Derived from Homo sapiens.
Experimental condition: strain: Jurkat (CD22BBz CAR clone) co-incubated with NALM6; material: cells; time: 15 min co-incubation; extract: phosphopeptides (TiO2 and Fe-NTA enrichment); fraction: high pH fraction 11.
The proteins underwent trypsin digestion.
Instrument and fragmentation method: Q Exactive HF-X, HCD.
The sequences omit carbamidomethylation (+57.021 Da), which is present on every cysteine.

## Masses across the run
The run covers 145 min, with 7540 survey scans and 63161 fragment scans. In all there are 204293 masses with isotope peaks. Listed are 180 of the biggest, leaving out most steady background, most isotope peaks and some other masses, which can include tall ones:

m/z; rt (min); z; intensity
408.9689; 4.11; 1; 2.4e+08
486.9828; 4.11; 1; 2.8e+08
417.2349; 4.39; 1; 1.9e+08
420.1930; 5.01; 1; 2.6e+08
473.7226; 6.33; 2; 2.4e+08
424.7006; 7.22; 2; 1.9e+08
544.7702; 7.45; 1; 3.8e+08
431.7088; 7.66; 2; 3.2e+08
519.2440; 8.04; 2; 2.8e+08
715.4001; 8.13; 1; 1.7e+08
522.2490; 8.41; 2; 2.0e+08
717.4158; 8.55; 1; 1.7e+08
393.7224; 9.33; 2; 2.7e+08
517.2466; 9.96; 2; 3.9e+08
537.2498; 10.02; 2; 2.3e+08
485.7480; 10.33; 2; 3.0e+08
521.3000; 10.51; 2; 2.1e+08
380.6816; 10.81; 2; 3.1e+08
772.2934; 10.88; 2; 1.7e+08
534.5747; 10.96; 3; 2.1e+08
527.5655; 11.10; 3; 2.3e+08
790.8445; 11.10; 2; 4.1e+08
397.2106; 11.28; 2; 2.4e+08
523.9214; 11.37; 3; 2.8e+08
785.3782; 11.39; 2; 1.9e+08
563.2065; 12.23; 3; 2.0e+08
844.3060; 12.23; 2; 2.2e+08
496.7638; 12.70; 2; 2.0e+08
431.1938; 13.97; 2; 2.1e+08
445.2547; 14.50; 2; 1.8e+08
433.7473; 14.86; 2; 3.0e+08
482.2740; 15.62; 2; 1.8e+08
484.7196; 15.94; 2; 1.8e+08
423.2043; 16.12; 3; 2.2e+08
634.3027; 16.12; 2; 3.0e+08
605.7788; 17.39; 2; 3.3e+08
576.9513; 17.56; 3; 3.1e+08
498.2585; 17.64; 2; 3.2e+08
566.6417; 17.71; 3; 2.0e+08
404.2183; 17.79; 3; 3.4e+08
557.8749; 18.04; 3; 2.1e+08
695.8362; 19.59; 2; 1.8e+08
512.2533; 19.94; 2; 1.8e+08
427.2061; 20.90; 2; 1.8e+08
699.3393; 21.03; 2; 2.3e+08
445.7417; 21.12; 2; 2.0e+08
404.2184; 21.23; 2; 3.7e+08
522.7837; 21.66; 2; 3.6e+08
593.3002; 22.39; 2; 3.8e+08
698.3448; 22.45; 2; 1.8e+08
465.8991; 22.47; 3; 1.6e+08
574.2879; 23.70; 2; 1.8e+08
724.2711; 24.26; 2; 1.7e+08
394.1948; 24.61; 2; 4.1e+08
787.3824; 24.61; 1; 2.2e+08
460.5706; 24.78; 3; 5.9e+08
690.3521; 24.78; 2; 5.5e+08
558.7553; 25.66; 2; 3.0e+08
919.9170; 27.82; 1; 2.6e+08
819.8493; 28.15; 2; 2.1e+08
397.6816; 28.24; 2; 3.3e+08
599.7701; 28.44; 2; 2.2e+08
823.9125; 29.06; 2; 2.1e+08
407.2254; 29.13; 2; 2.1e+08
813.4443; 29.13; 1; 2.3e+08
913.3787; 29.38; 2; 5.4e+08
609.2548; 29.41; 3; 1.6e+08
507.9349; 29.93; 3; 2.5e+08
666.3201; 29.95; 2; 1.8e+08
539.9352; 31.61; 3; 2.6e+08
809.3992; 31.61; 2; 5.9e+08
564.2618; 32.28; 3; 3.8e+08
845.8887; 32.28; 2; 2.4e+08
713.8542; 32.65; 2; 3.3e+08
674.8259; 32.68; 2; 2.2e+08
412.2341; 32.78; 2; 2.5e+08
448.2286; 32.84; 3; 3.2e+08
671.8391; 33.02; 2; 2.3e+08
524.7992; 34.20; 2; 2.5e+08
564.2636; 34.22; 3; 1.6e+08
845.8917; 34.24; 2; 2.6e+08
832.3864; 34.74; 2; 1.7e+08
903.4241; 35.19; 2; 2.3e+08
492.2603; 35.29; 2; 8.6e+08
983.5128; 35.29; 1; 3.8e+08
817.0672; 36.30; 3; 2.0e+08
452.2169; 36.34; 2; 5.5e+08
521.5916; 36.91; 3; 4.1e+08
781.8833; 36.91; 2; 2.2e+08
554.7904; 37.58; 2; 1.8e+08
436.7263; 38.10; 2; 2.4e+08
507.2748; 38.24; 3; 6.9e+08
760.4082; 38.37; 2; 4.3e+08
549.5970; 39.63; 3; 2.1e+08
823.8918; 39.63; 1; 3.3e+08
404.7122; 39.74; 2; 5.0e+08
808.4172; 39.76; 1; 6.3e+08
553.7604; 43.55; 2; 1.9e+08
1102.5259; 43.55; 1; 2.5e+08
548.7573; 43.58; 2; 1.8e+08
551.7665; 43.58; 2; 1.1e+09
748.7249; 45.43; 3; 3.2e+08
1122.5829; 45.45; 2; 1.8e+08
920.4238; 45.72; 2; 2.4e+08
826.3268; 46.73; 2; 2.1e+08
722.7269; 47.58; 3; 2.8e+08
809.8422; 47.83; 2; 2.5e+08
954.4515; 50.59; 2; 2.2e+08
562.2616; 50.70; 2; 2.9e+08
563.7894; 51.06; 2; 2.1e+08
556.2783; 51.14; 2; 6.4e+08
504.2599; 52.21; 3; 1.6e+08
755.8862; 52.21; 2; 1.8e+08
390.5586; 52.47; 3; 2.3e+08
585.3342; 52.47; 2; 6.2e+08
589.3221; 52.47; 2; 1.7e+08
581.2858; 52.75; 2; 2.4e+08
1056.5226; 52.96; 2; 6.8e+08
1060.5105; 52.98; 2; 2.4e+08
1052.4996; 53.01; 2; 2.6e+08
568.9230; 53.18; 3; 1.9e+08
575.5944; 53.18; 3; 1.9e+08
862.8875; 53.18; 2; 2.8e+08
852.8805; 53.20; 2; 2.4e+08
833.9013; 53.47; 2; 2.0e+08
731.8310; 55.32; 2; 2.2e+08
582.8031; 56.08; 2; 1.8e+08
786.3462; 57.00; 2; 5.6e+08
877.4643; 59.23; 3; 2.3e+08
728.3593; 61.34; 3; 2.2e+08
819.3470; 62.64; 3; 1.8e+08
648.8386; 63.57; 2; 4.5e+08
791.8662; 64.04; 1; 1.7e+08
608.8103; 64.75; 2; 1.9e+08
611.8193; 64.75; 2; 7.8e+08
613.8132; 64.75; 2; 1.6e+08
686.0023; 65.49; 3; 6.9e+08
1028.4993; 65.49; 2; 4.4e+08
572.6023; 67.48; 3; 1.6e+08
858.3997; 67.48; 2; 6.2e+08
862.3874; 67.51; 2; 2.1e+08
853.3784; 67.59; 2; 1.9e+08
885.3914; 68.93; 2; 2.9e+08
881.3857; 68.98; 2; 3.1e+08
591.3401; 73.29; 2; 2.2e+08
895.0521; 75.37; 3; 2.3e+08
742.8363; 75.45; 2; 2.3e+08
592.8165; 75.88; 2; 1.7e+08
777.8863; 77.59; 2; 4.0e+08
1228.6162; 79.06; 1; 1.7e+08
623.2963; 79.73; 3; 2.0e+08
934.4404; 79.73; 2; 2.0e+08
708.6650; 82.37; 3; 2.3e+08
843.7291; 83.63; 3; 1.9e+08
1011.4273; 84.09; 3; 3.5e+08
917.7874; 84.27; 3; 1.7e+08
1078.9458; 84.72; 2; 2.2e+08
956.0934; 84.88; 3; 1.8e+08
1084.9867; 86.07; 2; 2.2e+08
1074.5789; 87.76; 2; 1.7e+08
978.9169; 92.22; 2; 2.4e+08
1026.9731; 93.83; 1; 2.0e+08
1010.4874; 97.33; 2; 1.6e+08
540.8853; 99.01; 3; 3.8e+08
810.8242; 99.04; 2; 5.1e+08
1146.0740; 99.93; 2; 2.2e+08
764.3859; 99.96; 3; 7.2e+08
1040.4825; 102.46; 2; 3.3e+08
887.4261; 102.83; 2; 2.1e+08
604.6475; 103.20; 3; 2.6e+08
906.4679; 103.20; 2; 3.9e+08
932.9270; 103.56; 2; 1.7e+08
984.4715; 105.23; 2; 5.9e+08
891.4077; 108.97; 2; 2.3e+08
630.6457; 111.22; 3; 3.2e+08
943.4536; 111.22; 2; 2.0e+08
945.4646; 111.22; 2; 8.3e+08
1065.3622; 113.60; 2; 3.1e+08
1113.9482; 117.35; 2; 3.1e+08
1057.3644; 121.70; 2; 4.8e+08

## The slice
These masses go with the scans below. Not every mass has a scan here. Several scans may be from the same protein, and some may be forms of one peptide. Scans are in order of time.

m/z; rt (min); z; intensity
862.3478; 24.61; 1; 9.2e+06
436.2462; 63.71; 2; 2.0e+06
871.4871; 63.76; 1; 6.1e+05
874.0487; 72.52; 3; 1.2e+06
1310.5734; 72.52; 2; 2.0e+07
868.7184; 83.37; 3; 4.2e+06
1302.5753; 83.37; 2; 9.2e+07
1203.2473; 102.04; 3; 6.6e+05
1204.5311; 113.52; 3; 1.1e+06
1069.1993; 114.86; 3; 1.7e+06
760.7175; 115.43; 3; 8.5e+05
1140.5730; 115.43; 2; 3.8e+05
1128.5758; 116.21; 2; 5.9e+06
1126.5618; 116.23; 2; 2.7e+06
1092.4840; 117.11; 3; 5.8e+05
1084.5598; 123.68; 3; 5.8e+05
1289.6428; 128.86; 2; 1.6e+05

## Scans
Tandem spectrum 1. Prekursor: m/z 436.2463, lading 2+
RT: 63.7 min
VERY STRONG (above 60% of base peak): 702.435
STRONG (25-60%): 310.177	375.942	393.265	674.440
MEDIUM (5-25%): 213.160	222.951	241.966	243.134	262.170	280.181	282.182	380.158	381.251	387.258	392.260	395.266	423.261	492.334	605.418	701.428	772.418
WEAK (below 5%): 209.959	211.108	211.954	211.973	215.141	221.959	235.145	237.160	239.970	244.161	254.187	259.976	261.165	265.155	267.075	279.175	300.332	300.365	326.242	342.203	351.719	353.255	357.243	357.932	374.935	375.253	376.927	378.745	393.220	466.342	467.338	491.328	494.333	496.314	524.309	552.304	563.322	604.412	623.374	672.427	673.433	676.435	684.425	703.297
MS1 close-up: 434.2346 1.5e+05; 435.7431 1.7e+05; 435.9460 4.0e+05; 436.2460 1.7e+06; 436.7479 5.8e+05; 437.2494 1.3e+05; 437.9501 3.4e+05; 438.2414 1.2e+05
Labelled peaks: 280.181: y2; 393.265: y3; 492.334: y4; 605.418: y5; 772.418: y6; 267.075: b2; 380.158: b3; 262.170: y2-H2O; 375.253: y3-H2O; 674.440: y6-H3PO4; 282.182: b3-H3PO4; 381.251: b4-H3PO4; 494.333: b5-H3PO4; 623.374: b6-H3PO4; 387.258: parent-H3PO4 2+; 326.242: internal LVL; 342.203: internal VLE
Candidate sequences:
- VS(ph)LVLEK(+4) - 0.99
Source protein: Cingulin (CGN, Q9P2M7)

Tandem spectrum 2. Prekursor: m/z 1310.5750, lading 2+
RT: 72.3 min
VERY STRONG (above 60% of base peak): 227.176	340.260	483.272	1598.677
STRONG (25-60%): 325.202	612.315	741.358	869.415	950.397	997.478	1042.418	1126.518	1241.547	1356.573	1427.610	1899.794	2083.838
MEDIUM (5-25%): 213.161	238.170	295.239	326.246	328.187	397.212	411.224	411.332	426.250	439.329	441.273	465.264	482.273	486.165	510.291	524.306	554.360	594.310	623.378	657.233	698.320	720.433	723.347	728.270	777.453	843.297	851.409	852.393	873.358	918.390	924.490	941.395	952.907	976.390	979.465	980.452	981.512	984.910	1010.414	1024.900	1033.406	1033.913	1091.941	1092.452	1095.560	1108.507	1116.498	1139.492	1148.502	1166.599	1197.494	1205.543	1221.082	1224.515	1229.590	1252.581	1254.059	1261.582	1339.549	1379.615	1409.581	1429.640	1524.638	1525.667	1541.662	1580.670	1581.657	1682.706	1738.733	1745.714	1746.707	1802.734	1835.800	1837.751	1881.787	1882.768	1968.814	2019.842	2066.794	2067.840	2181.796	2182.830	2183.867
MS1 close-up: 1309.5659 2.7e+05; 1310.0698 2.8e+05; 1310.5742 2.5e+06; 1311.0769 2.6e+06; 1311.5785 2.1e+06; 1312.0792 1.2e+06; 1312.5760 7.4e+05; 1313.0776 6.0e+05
Labelled peaks: 238.170: y2; 325.202: y3; 426.250: y4; 483.272: y5; 612.315: y6; 741.358: y7; 869.415: y8; 997.478: y9; 1126.518: y10; 1241.547: y11; 1356.573: y12; 1427.610: y13; 1541.662: y14; 1598.677: y15; 1745.714: y16; 873.358: y16 2+; 1802.734: y17; 1899.794: y18; 950.397: y18 2+; 2066.794: y19; 2181.796: y20; 1197.494: y22 2+; 227.176: b2; 340.260: b3; 439.329: b4; 554.360: b5; 465.264: y5-H2O; 594.310: y6-H2O; 723.347: y7-H2O; 851.409: y8-H2O; 852.393: y8-NH3; 979.465: y9-H2O; 980.452: y9-NH3; 1108.507: y10-H2O; 1224.515: y11-NH3; 1339.549: y12-NH3; 1524.638: y14-NH3; 1580.670: y15-H2O; 1581.657: y15-NH3; 1738.733: y17-CH4SO; 1881.787: y18-H2O; 1882.768: y18-NH3; 941.395: y18-H2O 2+; 1968.814: y19-H3PO4; 984.910: y19-H3PO4 2+; 1024.900: y19-H2O 2+; 2083.838: y20-H3PO4; 1042.418: y20-H3PO4 2+; 1148.502: y22-H3PO4 2+; 623.378: b6-H3PO4; 720.433: b7-H3PO4; 777.453: b8-H3PO4; 924.490: b9-H3PO4; 981.512: b10-H3PO4; 1095.560: b11-H3PO4; 1166.599: b12-H3PO4; 411.332: a4; 1261.582: parent-H3PO4 2+; 213.161: internal LV; 326.246: internal LLV; 328.187: internal LVD; 441.273: internal LLVD; 1746.707: y16 M+1
Candidate sequences:
- ILLVDS(ph)PGM(ox)GNADDEQQEEGTSSK(+4) - 0.99
Source protein: General transcription factor 3C polypeptide 4 (GTF3C4, Q9UKN8)

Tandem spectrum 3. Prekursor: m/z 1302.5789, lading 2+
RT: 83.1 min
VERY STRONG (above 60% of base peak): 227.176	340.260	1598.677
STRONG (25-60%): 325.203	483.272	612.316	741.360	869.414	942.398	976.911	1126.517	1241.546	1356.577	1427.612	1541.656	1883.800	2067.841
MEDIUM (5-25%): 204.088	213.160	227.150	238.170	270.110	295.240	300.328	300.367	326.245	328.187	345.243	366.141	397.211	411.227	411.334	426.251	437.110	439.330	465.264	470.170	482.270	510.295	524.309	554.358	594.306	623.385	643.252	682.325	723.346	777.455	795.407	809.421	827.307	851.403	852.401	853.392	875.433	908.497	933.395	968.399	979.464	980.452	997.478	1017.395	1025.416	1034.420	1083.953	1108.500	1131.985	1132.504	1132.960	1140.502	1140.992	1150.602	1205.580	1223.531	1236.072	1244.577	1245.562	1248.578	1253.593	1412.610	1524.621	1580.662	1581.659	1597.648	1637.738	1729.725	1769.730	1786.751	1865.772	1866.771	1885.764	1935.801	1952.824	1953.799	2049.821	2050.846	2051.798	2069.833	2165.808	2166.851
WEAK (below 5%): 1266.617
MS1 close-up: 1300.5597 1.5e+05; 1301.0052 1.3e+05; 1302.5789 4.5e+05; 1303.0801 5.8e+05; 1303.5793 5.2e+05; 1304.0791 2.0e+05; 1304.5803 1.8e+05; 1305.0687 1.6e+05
Compared with scan 2, the neutral mass is about 15.99 Da lighter. The peaks in common include that scan's y8, y9, y10, y11, y12, y13, y14 and y15. Moved by the same mass, divided by the ion's charge: scan 2's y16 to 1729.725, y17 to 1786.751, y18 to 1883.800, y18 2+ to 942.398, y20 to 2165.808.
Labelled peaks: 238.170: y2; 325.203: y3; 426.251: y4; 483.272: y5; 612.316: y6; 741.360: y7; 869.414: y8; 997.478: y9; 1126.517: y10; 1241.546: y11; 1356.577: y12; 1427.612: y13; 1541.656: y14; 1598.677: y15; 1729.725: y16; 1786.751: y17; 1883.800: y18; 942.398: y18 2+; 2165.808: y20; 1132.960: y21 2+; 227.176: b2; 340.260: b3; 439.330: b4; 554.358: b5; 875.433: b8; 1248.578: b12; 465.264: y5-H2O; 594.306: y6-H2O; 723.346: y7-H2O; 851.403: y8-H2O; 852.401: y8-NH3; 979.464: y9-H2O; 980.452: y9-NH3; 1108.500: y10-H2O; 1223.531: y11-H2O; 1524.621: y14-NH3; 1580.662: y15-H2O; 1581.659: y15-NH3; 1769.730: y17-NH3; 1865.772: y18-H2O; 1866.771: y18-NH3; 933.395: y18-H2O 2+; 1952.824: y19-H3PO4; 976.911: y19-H3PO4 2+; 1017.395: y19-NH3 2+; 2067.841: y20-H3PO4; 1034.420: y20-H3PO4 2+; 1083.953: y21-H3PO4 2+; 1140.502: y22-H3PO4 2+; 623.385: b6-H3PO4; 777.455: b8-H3PO4; 908.497: b9-H3PO4; 1150.602: b12-H3PO4; 1637.738: b16-H3PO4; 411.334: a4; 1253.593: parent-H3PO4 2+; 213.160: internal LV; 326.245: internal LLV; 328.187: internal LVD; 437.110: internal DS(ph)PG
Candidate sequences:
- ILLVDS(ph)PGMGNADDEQQEEGTSSK(+4) - 0.99
Source protein: General transcription factor 3C polypeptide 4 (GTF3C4, Q9UKN8)

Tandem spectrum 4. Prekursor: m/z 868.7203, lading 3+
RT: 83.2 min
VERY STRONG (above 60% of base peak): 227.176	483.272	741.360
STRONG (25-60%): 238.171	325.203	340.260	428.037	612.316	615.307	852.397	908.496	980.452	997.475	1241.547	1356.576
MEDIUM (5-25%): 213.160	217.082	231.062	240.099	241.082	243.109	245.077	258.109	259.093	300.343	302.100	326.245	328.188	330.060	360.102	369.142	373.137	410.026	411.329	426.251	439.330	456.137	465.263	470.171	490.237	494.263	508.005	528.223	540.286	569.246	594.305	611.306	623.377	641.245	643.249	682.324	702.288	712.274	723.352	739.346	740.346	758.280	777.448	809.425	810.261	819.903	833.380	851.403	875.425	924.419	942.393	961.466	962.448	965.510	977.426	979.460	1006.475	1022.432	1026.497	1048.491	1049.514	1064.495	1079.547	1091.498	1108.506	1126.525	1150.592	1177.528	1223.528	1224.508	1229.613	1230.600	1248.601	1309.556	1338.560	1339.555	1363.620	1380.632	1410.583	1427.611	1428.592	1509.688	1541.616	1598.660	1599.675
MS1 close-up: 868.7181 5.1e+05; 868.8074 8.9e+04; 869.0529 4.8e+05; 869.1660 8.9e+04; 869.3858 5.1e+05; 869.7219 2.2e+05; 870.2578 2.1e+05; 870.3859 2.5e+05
The same neutral mass as scan 3, in a different charge state and at about the same time. Shared peaks include that scan's y7, y9, y10, y11, y12, y13, y15 and y18 2+.
Labelled peaks: 238.171: y2; 325.203: y3; 426.251: y4; 483.272: y5; 612.316: y6; 741.360: y7; 997.475: y9; 1126.525: y10; 1241.547: y11; 1356.576: y12; 1427.611: y13; 1598.660: y15; 942.393: y18 2+; 227.176: b2; 340.260: b3; 439.330: b4; 875.425: b8; 1006.475: b9; 1177.528: b11; 465.263: y5-H2O; 594.305: y6-H2O; 723.352: y7-H2O; 851.403: y8-H2O; 852.397: y8-NH3; 979.460: y9-H2O; 980.452: y9-NH3; 490.237: y9-H2O 2+; 1108.506: y10-H2O; 1223.528: y11-H2O; 1224.508: y11-NH3; 1338.560: y12-H2O; 1339.555: y12-NH3; 1410.583: y13-NH3; 623.377: b6-H3PO4; 777.448: b8-H3PO4; 908.496: b9-H3PO4; 965.510: b10-H3PO4; 1079.547: b11-H3PO4; 1150.592: b12-H3PO4; 1509.688: b15-H3PO4; 213.160: internal LV; 217.082: internal DE-CO; 231.062: internal DD; 240.099: internal EQ-H2O; 241.082: internal EE-H2O; 243.109: internal GNA; 245.077: internal DE; 258.109: internal EQ; 259.093: internal EE; 302.100: internal ADD; 326.245: internal LLV; 328.188: internal LVD; 360.102: internal DDE; 373.137: internal DEQ; 528.223: internal PGMGNA; 1599.675: y15 M+1
Candidate sequences:
- ILLVDS(ph)PGMGNADDEQQEEGTSSK(+4) - 0.99
Source protein: General transcription factor 3C polypeptide 4 (GTF3C4, Q9UKN8)

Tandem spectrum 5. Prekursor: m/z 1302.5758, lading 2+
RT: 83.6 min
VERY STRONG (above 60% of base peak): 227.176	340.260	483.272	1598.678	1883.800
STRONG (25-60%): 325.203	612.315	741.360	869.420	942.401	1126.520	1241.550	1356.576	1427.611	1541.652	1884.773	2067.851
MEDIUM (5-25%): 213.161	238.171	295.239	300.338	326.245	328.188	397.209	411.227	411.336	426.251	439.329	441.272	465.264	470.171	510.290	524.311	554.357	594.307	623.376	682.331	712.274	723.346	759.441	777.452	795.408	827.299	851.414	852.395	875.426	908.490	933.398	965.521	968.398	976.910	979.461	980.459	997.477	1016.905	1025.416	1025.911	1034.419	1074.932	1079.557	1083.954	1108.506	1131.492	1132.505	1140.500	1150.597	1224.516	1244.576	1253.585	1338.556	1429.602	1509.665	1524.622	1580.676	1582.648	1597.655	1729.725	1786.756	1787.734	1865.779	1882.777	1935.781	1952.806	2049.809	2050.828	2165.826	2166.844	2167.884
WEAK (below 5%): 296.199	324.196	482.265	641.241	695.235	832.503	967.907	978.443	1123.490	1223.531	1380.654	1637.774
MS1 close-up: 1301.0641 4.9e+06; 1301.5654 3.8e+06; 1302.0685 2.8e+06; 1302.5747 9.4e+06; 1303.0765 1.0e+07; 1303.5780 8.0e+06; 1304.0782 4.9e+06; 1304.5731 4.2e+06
The same neutral mass as scan 4, at another charge and at about the same time. The peaks in common include scan 4's y7, y9, y10, y11, y12, y13, y15 and y18 2+.
Labelled peaks: 238.171: y2; 325.203: y3; 426.251: y4; 483.272: y5; 612.315: y6; 741.360: y7; 869.420: y8; 997.477: y9; 1126.520: y10; 1241.550: y11; 1356.576: y12; 1427.611: y13; 1541.652: y14; 1598.678: y15; 1729.725: y16; 1786.756: y17; 1883.800: y18; 942.401: y18 2+; 2165.826: y20; 227.176: b2; 340.260: b3; 439.329: b4; 554.357: b5; 875.426: b8; 465.264: y5-H2O; 594.307: y6-H2O; 723.346: y7-H2O; 851.414: y8-H2O; 852.395: y8-NH3; 979.461: y9-H2O; 980.459: y9-NH3; 1108.506: y10-H2O; 1223.531: y11-H2O; 1224.516: y11-NH3; 1338.556: y12-H2O; 1524.622: y14-NH3; 1580.676: y15-H2O; 1865.779: y18-H2O; 933.398: y18-H2O 2+; 1952.806: y19-H3PO4; 976.910: y19-H3PO4 2+; 2067.851: y20-H3PO4; 1034.419: y20-H3PO4 2+; 1083.954: y21-H3PO4 2+; 1140.500: y22-H3PO4 2+; 623.376: b6-H3PO4; 777.452: b8-H3PO4; 908.490: b9-H3PO4; 965.521: b10-H3PO4; 1079.557: b11-H3PO4; 1150.597: b12-H3PO4; 1380.654: b14-H3PO4; 411.336: a4; 1253.585: parent-H3PO4 2+; 213.161: internal LV; 326.245: internal LLV; 328.188: internal LVD; 441.272: internal LLVD; 2166.844: y20 M+1
Candidate sequences:
- ILLVDS(ph)PGMGNADDEQQEEGTSSK(+4) - 0.99
Source protein: General transcription factor 3C polypeptide 4 (GTF3C4, Q9UKN8)

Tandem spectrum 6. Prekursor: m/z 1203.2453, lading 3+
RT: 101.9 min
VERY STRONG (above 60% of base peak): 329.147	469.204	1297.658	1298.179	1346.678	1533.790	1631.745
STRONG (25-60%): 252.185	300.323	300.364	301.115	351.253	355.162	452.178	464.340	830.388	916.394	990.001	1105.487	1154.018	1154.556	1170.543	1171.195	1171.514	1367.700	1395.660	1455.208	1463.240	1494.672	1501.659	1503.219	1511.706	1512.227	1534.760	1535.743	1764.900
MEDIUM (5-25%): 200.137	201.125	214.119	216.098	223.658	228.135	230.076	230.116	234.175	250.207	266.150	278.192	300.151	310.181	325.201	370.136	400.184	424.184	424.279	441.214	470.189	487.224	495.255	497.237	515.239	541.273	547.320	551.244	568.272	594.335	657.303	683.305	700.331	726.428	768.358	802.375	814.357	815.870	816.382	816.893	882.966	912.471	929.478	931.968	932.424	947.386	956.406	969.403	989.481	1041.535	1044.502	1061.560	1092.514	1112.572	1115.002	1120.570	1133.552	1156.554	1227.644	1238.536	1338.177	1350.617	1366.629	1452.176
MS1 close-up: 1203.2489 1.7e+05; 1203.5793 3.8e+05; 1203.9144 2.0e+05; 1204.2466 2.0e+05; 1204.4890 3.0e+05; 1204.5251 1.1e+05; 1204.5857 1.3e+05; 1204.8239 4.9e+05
Labelled peaks: 252.185: y2; 351.253: y3; 464.340: y4; 726.428: y6; 1041.535: y9; 1112.572: y10; 1367.700: y13; 1631.745: y15; 816.382: y15 2+; 931.968: y17 2+; 989.481: y18 2+; 1346.678: y26 2+; 1511.706: y29 2+; 214.119: b2; 329.147: b3; 400.184: b4; 487.224: b5; 700.331: b7; 916.394: b9; 234.175: y2-H2O; 1533.790: y15-H3PO4; 1297.658: y26-H3PO4 2+; 1338.177: y26-NH3 2+; 1395.660: y27-NH3 2+; 1503.219: y29-NH3 2+; 469.204: b5-H2O; 470.189: b5-NH3; 568.272: b6-H2O; 683.305: b7-NH3; 1120.570: b23-H3PO4 2+; 301.115: internal NDA
Candidate sequences:
- VNDASVNTDPATSASTVDVK(+4)PS(ph)PSAAEADFDIVTK(+4) - 0.90
- VNDASVNTDPATSASTVDVK(+4)PSPS(ph)AAEADFDIVTK(+4) - 0.05
The peaks do not settle the modification site.
Source protein: Tax1-binding protein 1 (TAX1BP1, Q86VP1)

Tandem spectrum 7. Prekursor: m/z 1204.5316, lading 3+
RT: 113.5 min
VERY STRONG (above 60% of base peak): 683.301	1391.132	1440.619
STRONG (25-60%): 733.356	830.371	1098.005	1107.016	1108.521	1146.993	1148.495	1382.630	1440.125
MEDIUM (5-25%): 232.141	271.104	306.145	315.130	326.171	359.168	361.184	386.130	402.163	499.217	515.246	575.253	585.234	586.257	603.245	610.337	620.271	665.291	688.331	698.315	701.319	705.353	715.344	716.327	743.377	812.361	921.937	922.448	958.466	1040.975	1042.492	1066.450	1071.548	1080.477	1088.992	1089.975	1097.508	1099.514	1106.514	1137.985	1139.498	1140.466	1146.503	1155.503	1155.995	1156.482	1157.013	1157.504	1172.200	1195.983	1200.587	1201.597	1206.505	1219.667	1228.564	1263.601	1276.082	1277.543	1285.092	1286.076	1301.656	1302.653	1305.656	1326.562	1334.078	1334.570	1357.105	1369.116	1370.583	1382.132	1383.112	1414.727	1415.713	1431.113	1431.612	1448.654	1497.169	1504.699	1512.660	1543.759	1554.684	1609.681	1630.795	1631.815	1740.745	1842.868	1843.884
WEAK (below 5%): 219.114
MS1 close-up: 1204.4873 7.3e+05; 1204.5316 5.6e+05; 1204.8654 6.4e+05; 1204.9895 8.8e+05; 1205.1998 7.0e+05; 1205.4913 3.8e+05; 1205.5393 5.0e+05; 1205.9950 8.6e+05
Labelled peaks: 232.141: y2; 361.184: y3; 743.377: y6; 1140.466: y9; 1512.660: y13; 1089.975: y19 2+; 1277.543: y22 2+; 1334.078: y23 2+; 1440.125: y25 2+; 1155.503: y31 3+; 219.114: b2; 306.145: b3; 620.271: b6; 733.356: b7; 1042.492: y9-H3PO4; 1157.504: y10-H3PO4; 1228.564: y11-H3PO4; 1040.975: y19-H3PO4 2+; 1285.092: y23-H3PO4 2+; 1391.132: y25-H3PO4 2+; 1431.113: y25-H2O 2+; 1431.612: y25-NH3 2+; 1504.699: y27-H3PO4 2+; 1609.681: y28-NH3 2+; 359.168: b4-H2O; 603.245: b6-NH3; 715.344: b7-H2O; 716.327: b7-NH3; 315.130: internal AEN; 326.171: internal IPD; 402.163: internal SAEN; 701.319: internal PDLPYD; 1334.570: y23 2+ M+1; 1440.619: y25 2+ M+1
Candidate sequences:
- FASAENIPDLPYDYSSSLESVADETS(ph)PEREGR - 0.75
- FASAENIPDLPYDYSSSLESVADET(ph)SPEREGR - 0.05
The peaks do not settle the modification site.
Source protein: Biotin--protein ligase (HLCS, P50747), if the peptide is right

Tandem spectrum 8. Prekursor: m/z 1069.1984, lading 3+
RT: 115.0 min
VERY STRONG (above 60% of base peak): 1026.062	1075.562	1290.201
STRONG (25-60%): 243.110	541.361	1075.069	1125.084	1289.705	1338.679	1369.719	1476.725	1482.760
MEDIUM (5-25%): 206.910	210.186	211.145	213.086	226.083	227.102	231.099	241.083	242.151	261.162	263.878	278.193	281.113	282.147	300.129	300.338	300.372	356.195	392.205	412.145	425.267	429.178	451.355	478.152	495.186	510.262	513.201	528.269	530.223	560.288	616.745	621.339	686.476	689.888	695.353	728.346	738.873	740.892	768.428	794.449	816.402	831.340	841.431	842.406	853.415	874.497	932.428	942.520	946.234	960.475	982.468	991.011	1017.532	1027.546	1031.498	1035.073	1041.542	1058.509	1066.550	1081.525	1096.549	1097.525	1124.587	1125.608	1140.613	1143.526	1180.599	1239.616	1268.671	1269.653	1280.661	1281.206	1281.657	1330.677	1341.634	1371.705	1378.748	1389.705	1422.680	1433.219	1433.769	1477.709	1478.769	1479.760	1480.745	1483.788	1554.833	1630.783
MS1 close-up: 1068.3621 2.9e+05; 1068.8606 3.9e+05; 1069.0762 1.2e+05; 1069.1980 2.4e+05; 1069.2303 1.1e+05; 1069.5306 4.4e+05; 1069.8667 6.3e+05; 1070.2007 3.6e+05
Labelled peaks: 541.361: y4; 1476.725: y13; 738.873: y13 2+; 991.011: y17 2+; 1075.069: y19 2+; 1124.587: y20 2+; 1239.616: y22 2+; 1338.679: y24 2+; 243.110: b2; 300.129: b3; 429.178: b4; 530.223: b5; 1378.748: y13-H3PO4; 689.888: y13-H3PO4 2+; 1017.532: y18-H2O 2+; 1026.062: y19-H3PO4 2+; 1066.550: y19-NH3 2+; 1180.599: y21-NH3 2+; 1281.657: y23-NH3 2+; 1289.705: y24-H3PO4 2+; 226.083: b2-NH3; 412.145: b4-NH3; 513.201: b5-NH3; 528.269: internal PTTEV; 560.288: internal PAPFF; 1075.562: y19 2+ M+1; 1125.084: y20 2+ M+1; 1290.201: y24-H3PO4 2+ M+1
Candidate sequences:
- NQGETPTTEVPAPFFLPASLSANNT(ph)PTR(+6)R(+6) - 0.55
- NQGETPTTEVPAPFFLPASLS(ph)ANNTPTR(+6)R(+6) - 0.15
- NQGETPTTEVPAPFFLPAS(ph)LSANNTPTR(+6)R(+6) - 0.15
The peaks do not settle the modification site.
Source protein: Cell division cycle protein 23 homolog (CDC23, Q9UJX2)

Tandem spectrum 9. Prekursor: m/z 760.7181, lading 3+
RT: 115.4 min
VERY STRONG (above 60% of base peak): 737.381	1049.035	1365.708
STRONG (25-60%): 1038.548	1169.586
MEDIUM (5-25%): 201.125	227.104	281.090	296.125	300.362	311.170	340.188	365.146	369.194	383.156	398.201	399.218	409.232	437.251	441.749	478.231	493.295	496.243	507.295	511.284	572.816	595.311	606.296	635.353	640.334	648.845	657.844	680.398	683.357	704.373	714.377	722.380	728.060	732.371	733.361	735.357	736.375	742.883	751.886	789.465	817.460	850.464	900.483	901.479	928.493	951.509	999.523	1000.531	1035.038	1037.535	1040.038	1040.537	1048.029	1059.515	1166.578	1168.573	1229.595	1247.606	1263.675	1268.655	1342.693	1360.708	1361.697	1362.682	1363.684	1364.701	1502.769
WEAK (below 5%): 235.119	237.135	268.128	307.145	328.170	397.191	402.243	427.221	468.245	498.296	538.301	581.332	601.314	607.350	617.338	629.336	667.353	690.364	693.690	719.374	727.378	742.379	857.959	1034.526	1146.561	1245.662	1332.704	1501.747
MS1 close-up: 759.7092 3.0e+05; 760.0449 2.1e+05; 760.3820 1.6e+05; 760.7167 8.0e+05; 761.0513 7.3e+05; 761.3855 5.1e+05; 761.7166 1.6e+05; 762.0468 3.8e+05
Labelled peaks: 311.170: y2; 398.201: y3; 511.284: y4; 640.334: y5; 737.381: y6; 369.194: y6 2+; 850.464: y7; 951.509: y8; 1038.548: y9; 1169.586: y10; 1268.655: y11; 1365.708: y12; 683.357: y12 2+; 1502.769: y13; 751.886: y13 2+; 857.959: y15 2+; 901.479: y16 2+; 1000.531: y18 2+; 667.353: y18 3+; 281.090: b2; 719.374: y6-H2O; 742.883: y13-H2O 2+; 1035.038: y19-H3PO4 2+; 468.245: b5-H3PO4; 581.332: b6-H3PO4; 680.398: b7-H3PO4; 817.460: b8-H3PO4; 409.232: b8-H3PO4 2+; 507.295: b10-H3PO4 2+; 572.816: b11-H3PO4 2+; 1332.704: b13-H3PO4; 728.060: parent-H3PO4 3+; 201.125: internal SL; 227.104: internal PE; 235.119: internal HP; 237.135: internal VH; 328.170: internal PVM; 340.188: internal LPE; 427.221: internal PELS; 437.251: internal SLVH; 498.296: internal PTSLV; 629.336: internal PVMSTL; 635.353: internal PTSLVH
Candidate sequences:
- LS(ph)PTSLVHPVMSTLPELSCK(+4) - 0.98
Source protein: LIM domain-containing protein 1 (LIMD1, Q9UGP4)

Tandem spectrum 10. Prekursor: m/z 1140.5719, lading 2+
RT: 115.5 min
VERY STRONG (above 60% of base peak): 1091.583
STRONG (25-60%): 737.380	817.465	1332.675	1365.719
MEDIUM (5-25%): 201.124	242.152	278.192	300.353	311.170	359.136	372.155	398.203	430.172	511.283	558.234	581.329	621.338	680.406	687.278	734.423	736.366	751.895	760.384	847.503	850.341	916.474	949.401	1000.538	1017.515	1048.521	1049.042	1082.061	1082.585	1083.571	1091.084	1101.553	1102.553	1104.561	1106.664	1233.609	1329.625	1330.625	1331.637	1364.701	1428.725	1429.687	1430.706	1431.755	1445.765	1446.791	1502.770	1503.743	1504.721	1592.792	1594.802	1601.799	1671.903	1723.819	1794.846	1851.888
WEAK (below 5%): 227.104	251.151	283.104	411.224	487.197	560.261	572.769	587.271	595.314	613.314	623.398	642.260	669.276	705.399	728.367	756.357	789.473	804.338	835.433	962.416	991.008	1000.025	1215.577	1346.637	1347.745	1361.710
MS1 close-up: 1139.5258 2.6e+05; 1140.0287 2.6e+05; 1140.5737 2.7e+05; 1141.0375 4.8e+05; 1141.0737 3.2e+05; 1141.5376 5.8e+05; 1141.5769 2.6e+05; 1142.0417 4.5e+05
The same neutral mass as scan 9, at another charge and at about the same time. The peaks in common include that scan's y2, y3, y4, y6, y12, y13, y13 2+ and y18 2+.
Labelled peaks: 311.170: y2; 398.203: y3; 511.283: y4; 737.380: y6; 1365.719: y12; 1502.770: y13; 751.895: y13 2+; 1000.538: y18 2+; 1329.625: b12; 581.329: b6-H3PO4; 680.406: b7-H3PO4; 817.465: b8-H3PO4; 1332.675: b13-H3PO4; 1445.765: b14-H3PO4; 1671.903: b16-H3PO4; 1091.583: parent-H3PO4 2+; 201.124: internal SL; 227.104: internal PE; 1330.625: b12 M+1; 1331.637: b12 M+2
Candidate sequences:
- LS(ph)PTSLVHPVMSTLPELSCK(+4) - 0.80
- LSPTS(ph)LVHPVMSTLPELSCK(+4) - 0.10
- LSPT(ph)SLVHPVMSTLPELSCK(+4) - 0.05
The peaks do not settle the modification site.
Source protein: LIM domain-containing protein 1 (LIMD1, Q9UGP4)

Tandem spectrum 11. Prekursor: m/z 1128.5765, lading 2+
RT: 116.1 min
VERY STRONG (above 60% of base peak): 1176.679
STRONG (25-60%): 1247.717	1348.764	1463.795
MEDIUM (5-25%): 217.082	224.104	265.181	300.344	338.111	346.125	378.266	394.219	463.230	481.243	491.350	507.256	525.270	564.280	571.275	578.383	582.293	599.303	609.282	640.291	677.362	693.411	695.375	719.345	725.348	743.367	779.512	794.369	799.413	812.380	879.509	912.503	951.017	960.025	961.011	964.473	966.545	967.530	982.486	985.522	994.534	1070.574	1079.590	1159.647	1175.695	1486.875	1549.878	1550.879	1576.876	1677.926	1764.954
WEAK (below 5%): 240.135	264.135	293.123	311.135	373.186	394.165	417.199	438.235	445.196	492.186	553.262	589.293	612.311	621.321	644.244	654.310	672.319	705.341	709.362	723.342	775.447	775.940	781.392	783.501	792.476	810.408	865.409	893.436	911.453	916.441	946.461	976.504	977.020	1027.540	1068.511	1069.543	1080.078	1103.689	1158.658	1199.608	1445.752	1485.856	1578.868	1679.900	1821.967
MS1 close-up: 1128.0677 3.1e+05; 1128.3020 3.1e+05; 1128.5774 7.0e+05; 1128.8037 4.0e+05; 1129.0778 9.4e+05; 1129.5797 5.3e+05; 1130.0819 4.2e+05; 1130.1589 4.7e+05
Labelled peaks: 265.181: y2; 378.266: y3; 491.350: y4; 578.383: y5; 693.411: y6; 792.476: y7; 879.509: y8; 966.545: y9; 1176.679: y11; 1247.717: y12; 1348.764: y13; 1463.795: y14; 1576.876: y15; 1677.926: y16; 1764.954: y17; 1821.967: y18; 960.025: y19 2+; 338.111: b3; 492.186: b5; 775.447: y7-NH3; 1158.658: y11-H2O; 1159.647: y11-NH3; 951.017: y19-H2O 2+; 994.534: y20-H3PO4 2+; 240.135: b3-H3PO4; 481.243: b6-H3PO4; 582.293: b7-H3PO4; 695.375: b8-H3PO4; 810.408: b9-H3PO4; 911.453: b10-H3PO4; 982.486: b11-H3PO4; 1079.590: parent-H3PO4 2+; 217.082: internal DT; 417.199: internal STID; 571.275: internal PGSTID; 599.303: internal PLSSVD
Candidate sequences:
- VAS(ph)PGSTIDTAPLSSVDSLINK(+4) - 0.99
Source protein: Cingulin (CGN, Q9P2M7)

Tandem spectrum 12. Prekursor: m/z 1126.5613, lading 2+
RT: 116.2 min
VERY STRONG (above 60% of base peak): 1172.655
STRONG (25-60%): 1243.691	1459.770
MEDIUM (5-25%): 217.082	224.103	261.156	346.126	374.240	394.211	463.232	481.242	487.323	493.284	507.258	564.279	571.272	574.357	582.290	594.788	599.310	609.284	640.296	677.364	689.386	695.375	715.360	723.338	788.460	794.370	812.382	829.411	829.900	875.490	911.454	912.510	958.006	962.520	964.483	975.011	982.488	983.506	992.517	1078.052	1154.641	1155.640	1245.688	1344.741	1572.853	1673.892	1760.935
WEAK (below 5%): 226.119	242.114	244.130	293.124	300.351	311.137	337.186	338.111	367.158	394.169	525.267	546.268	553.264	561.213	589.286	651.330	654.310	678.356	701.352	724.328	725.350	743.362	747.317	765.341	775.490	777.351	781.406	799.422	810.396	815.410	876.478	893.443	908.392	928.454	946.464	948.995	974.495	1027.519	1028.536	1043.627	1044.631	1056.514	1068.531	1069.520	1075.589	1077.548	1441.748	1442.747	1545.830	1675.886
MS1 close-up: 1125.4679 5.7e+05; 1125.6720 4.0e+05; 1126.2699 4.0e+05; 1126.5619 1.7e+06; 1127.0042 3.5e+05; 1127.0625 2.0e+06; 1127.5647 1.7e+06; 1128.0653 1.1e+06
Compared with scan 11, this peptide measures about 4.03 Da lighter. Recurring here: scan 11's b3. Shifted by that mass: scan 11's y2 to 261.156, y3 to 374.240, y4 to 487.323, y5 to 574.357, y6 to 689.386.
Labelled peaks: 261.156: y2; 374.240: y3; 487.323: y4; 574.357: y5; 689.386: y6; 788.460: y7; 875.490: y8; 962.520: y9; 1172.655: y11; 1243.691: y12; 1344.741: y13; 1459.770: y14; 1572.853: y15; 1673.892: y16; 1760.935: y17; 958.006: y19 2+; 338.111: b3; 244.130: y2-NH3; 1154.641: y11-H2O; 1155.640: y11-NH3; 1441.748: y14-H2O; 1442.747: y14-NH3; 948.995: y19-H2O 2+; 992.517: y20-H3PO4 2+; 337.186: b4-H3PO4; 394.211: b5-H3PO4; 481.242: b6-H3PO4; 561.213: b6-H2O; 582.290: b7-H3PO4; 695.375: b8-H3PO4; 810.396: b9-H3PO4; 911.454: b10-H3PO4; 982.488: b11-H3PO4; 217.082: internal DT; 224.103: internal PGS-H2O; 242.114: internal PGS; 571.272: internal PGSTID
Candidate sequences:
- VAS(ph)PGSTIDTAPLSSVDSLINK - 0.99
Source protein: Cingulin (CGN, Q9P2M7)

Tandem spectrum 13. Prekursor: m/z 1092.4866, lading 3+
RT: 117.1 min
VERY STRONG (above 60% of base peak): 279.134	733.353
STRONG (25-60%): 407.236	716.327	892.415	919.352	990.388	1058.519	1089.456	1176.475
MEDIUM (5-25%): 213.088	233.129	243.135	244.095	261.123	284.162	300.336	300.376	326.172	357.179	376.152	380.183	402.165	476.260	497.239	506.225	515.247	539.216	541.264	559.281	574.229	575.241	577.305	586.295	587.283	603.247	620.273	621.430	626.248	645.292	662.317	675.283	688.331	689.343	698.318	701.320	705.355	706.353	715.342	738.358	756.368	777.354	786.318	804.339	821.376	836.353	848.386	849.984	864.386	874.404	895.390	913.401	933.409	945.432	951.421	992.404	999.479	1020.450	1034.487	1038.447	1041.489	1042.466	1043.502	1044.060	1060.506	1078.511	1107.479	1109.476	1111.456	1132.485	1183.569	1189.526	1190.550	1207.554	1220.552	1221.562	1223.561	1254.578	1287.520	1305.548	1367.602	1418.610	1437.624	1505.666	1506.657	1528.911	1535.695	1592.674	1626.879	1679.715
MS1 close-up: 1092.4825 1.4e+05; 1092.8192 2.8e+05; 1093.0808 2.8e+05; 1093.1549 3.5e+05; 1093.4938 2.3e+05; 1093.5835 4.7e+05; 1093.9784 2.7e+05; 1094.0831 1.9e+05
Labelled peaks: 407.236: y3; 574.229: y4; 675.283: y5; 919.352: y7; 990.388: y8; 1089.456: y9; 1176.475: y10; 1305.548: y11; 1418.610: y12; 1505.666: y13; 1592.674: y14; 1679.715: y15; 1109.476: y19 2+; 506.225: b5; 620.273: b6; 733.353: b7; 945.432: b9; 1058.519: b10; 476.260: y4-H3PO4; 577.305: y5-H3PO4; 706.353: y6-H3PO4; 786.318: y6-H2O; 821.376: y7-H3PO4; 892.415: y8-H3PO4; 1078.511: y10-H3PO4; 1207.554: y11-H3PO4; 1287.520: y11-H2O; 603.247: b6-NH3; 715.342: b7-H2O; 716.327: b7-NH3; 1041.489: b10-NH3; 705.355: a7; 213.088: internal PD; 233.129: internal PY-CO; 243.135: internal LE; 244.095: internal EN; 261.123: internal PY; 326.172: internal IPD; 357.179: internal ENI; 376.152: internal PYD; 402.165: internal SAEN; 539.216: internal PYDY; 626.248: internal PYDYS; 701.320: internal PDLPYD; 1506.657: y13 M+1
Candidate sequences:
- FASAENIPDLPYDYSSSLESVADETS(ph)PER(+6) - 0.99
Source protein: Biotin--protein ligase (HLCS, P50747)

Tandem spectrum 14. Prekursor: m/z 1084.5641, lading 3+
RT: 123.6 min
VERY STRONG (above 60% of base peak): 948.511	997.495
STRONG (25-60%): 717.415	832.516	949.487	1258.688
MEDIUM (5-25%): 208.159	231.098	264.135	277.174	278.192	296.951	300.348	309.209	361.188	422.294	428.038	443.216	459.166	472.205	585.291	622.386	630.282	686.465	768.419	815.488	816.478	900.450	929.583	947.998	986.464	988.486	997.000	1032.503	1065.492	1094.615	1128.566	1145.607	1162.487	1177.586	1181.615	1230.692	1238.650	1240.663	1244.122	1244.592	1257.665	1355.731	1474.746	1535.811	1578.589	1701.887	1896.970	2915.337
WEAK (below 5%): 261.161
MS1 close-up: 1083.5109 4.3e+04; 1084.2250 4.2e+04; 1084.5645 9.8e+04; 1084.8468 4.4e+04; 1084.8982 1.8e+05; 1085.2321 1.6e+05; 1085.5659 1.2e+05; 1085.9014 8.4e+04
Labelled peaks: 208.159: y2; 309.209: y3; 422.294: y4; 832.516: y8; 1094.615: y10; 1181.615: y11; 1238.650: y12; 1535.811: y15; 768.419: y15 2+; 900.450: y17 2+; 997.495: y19 2+; 443.216: b4; 1032.503: b9; 1145.607: b10; 1258.688: b11; 1355.731: b12; 815.488: y8-NH3; 1701.887: y17-H3PO4; 948.511: y19-H3PO4 2+; 988.486: y19-H2O 2+; 1128.566: b10-NH3; 1240.663: b11-H2O; 1230.692: a11; 459.166: internal PPPS(ph); 472.205: internal DNEL
Candidate sequences:
- AEELVK(+4)DNELLPPPS(ph)PSLGSFDPLAELTGK(+4) - 0.90
Source protein: TNFAIP3-interacting protein 1 (TNIP1, Q15025)

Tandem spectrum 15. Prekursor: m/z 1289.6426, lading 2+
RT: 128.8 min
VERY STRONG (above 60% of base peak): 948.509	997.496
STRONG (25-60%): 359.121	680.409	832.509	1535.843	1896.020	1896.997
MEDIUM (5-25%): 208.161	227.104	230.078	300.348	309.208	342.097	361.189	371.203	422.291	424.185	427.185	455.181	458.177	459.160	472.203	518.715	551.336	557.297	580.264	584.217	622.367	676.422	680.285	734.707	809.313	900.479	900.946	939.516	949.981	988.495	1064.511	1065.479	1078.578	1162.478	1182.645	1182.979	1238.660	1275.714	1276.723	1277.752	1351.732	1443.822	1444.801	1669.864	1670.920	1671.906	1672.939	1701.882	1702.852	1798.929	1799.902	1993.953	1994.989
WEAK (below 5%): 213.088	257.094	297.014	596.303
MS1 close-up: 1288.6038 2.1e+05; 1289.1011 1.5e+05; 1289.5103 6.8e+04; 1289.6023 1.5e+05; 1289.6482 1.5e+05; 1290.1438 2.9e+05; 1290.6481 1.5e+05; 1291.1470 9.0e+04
Compared with scan 14, the neutral mass is about 673.40 Da lighter. Recurring here: scan 14's y2, y3, y4, y8, y12, y15 and y19 2+. Shifted by that mass: scan 14's b10 to 472.203 (b4 here).
Labelled peaks: 208.161: y2; 309.208: y3; 422.291: y4; 551.336: y5; 622.367: y6; 832.509: y8; 1238.660: y12; 1351.732: y13; 1535.843: y15; 1702.852: y16; 1799.902: y17; 1993.953: y19; 997.496: y19 2+; 230.078: b2; 359.121: b3; 472.203: b4; 1701.882: y17-H3PO4; 1798.929: y18-H3PO4; 1896.020: y19-H3PO4; 948.509: y19-H3PO4 2+; 988.495: y19-H2O 2+; 342.097: b3-NH3; 455.181: b4-NH3; 213.088: internal DP
Candidate sequences:
- DNELLPPPS(ph)PSLGSFDPLAELTGK(+4) - 0.95
Source protein: TNFAIP3-interacting protein 1 (TNIP1, Q15025)

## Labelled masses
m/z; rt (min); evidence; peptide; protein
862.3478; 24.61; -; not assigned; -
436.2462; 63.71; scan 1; VS(ph)LVLEK(+4); CGN
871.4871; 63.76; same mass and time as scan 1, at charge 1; VS(ph)LVLEK(+4); CGN
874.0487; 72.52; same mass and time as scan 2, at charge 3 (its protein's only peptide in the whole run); ILLVDS(ph)PGM(ox)GNADDEQQEEGTSSK(+4); GTF3C4 (rests on one peptide)
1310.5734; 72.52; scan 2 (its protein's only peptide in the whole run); ILLVDS(ph)PGM(ox)GNADDEQQEEGTSSK(+4); GTF3C4 (rests on one peptide)
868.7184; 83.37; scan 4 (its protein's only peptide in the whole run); ILLVDS(ph)PGMGNADDEQQEEGTSSK(+4); GTF3C4 (rests on one peptide)
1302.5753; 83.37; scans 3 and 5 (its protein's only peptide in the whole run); ILLVDS(ph)PGMGNADDEQQEEGTSSK(+4); GTF3C4 (rests on one peptide)
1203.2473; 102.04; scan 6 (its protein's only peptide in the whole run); VNDASVNTDPATSASTVDVK(+4)PS(ph)PSAAEADFDIVTK(+4) (site uncertain); TAX1BP1 (rests on one peptide)
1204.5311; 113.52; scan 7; FASAENIPDLPYDYSSSLESVADETS(ph)PEREGR (uncertain); HLCS, if the peptide is right
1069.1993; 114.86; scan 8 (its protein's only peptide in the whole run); NQGETPTTEVPAPFFLPASLSANNT(ph)PTR(+6)R(+6) (site uncertain); CDC23 (rests on one peptide)
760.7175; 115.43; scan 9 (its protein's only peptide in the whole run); LS(ph)PTSLVHPVMSTLPELSCK(+4); LIMD1 (rests on one peptide)
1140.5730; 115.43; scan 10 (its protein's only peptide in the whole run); LS(ph)PTSLVHPVMSTLPELSCK(+4) (site uncertain); LIMD1 (rests on one peptide)
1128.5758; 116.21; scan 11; VAS(ph)PGSTIDTAPLSSVDSLINK(+4); CGN
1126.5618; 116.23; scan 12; VAS(ph)PGSTIDTAPLSSVDSLINK; CGN
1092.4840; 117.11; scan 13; FASAENIPDLPYDYSSSLESVADETS(ph)PER(+6); HLCS
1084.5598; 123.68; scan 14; AEELVK(+4)DNELLPPPS(ph)PSLGSFDPLAELTGK(+4); TNIP1
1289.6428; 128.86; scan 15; DNELLPPPS(ph)PSLGSFDPLAELTGK(+4); TNIP1

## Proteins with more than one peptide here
- Scans 1, 11 and 12: 2 peptides of Cingulin (CGN, Q9P2M7). These scans cover residues 163-184 and 337-343 of its 1203 residues.
- Scans 14 and 15: 2 peptides of TNFAIP3-interacting protein 1 (TNIP1, Q15025). These scans cover residues 63-92 of its 636 residues.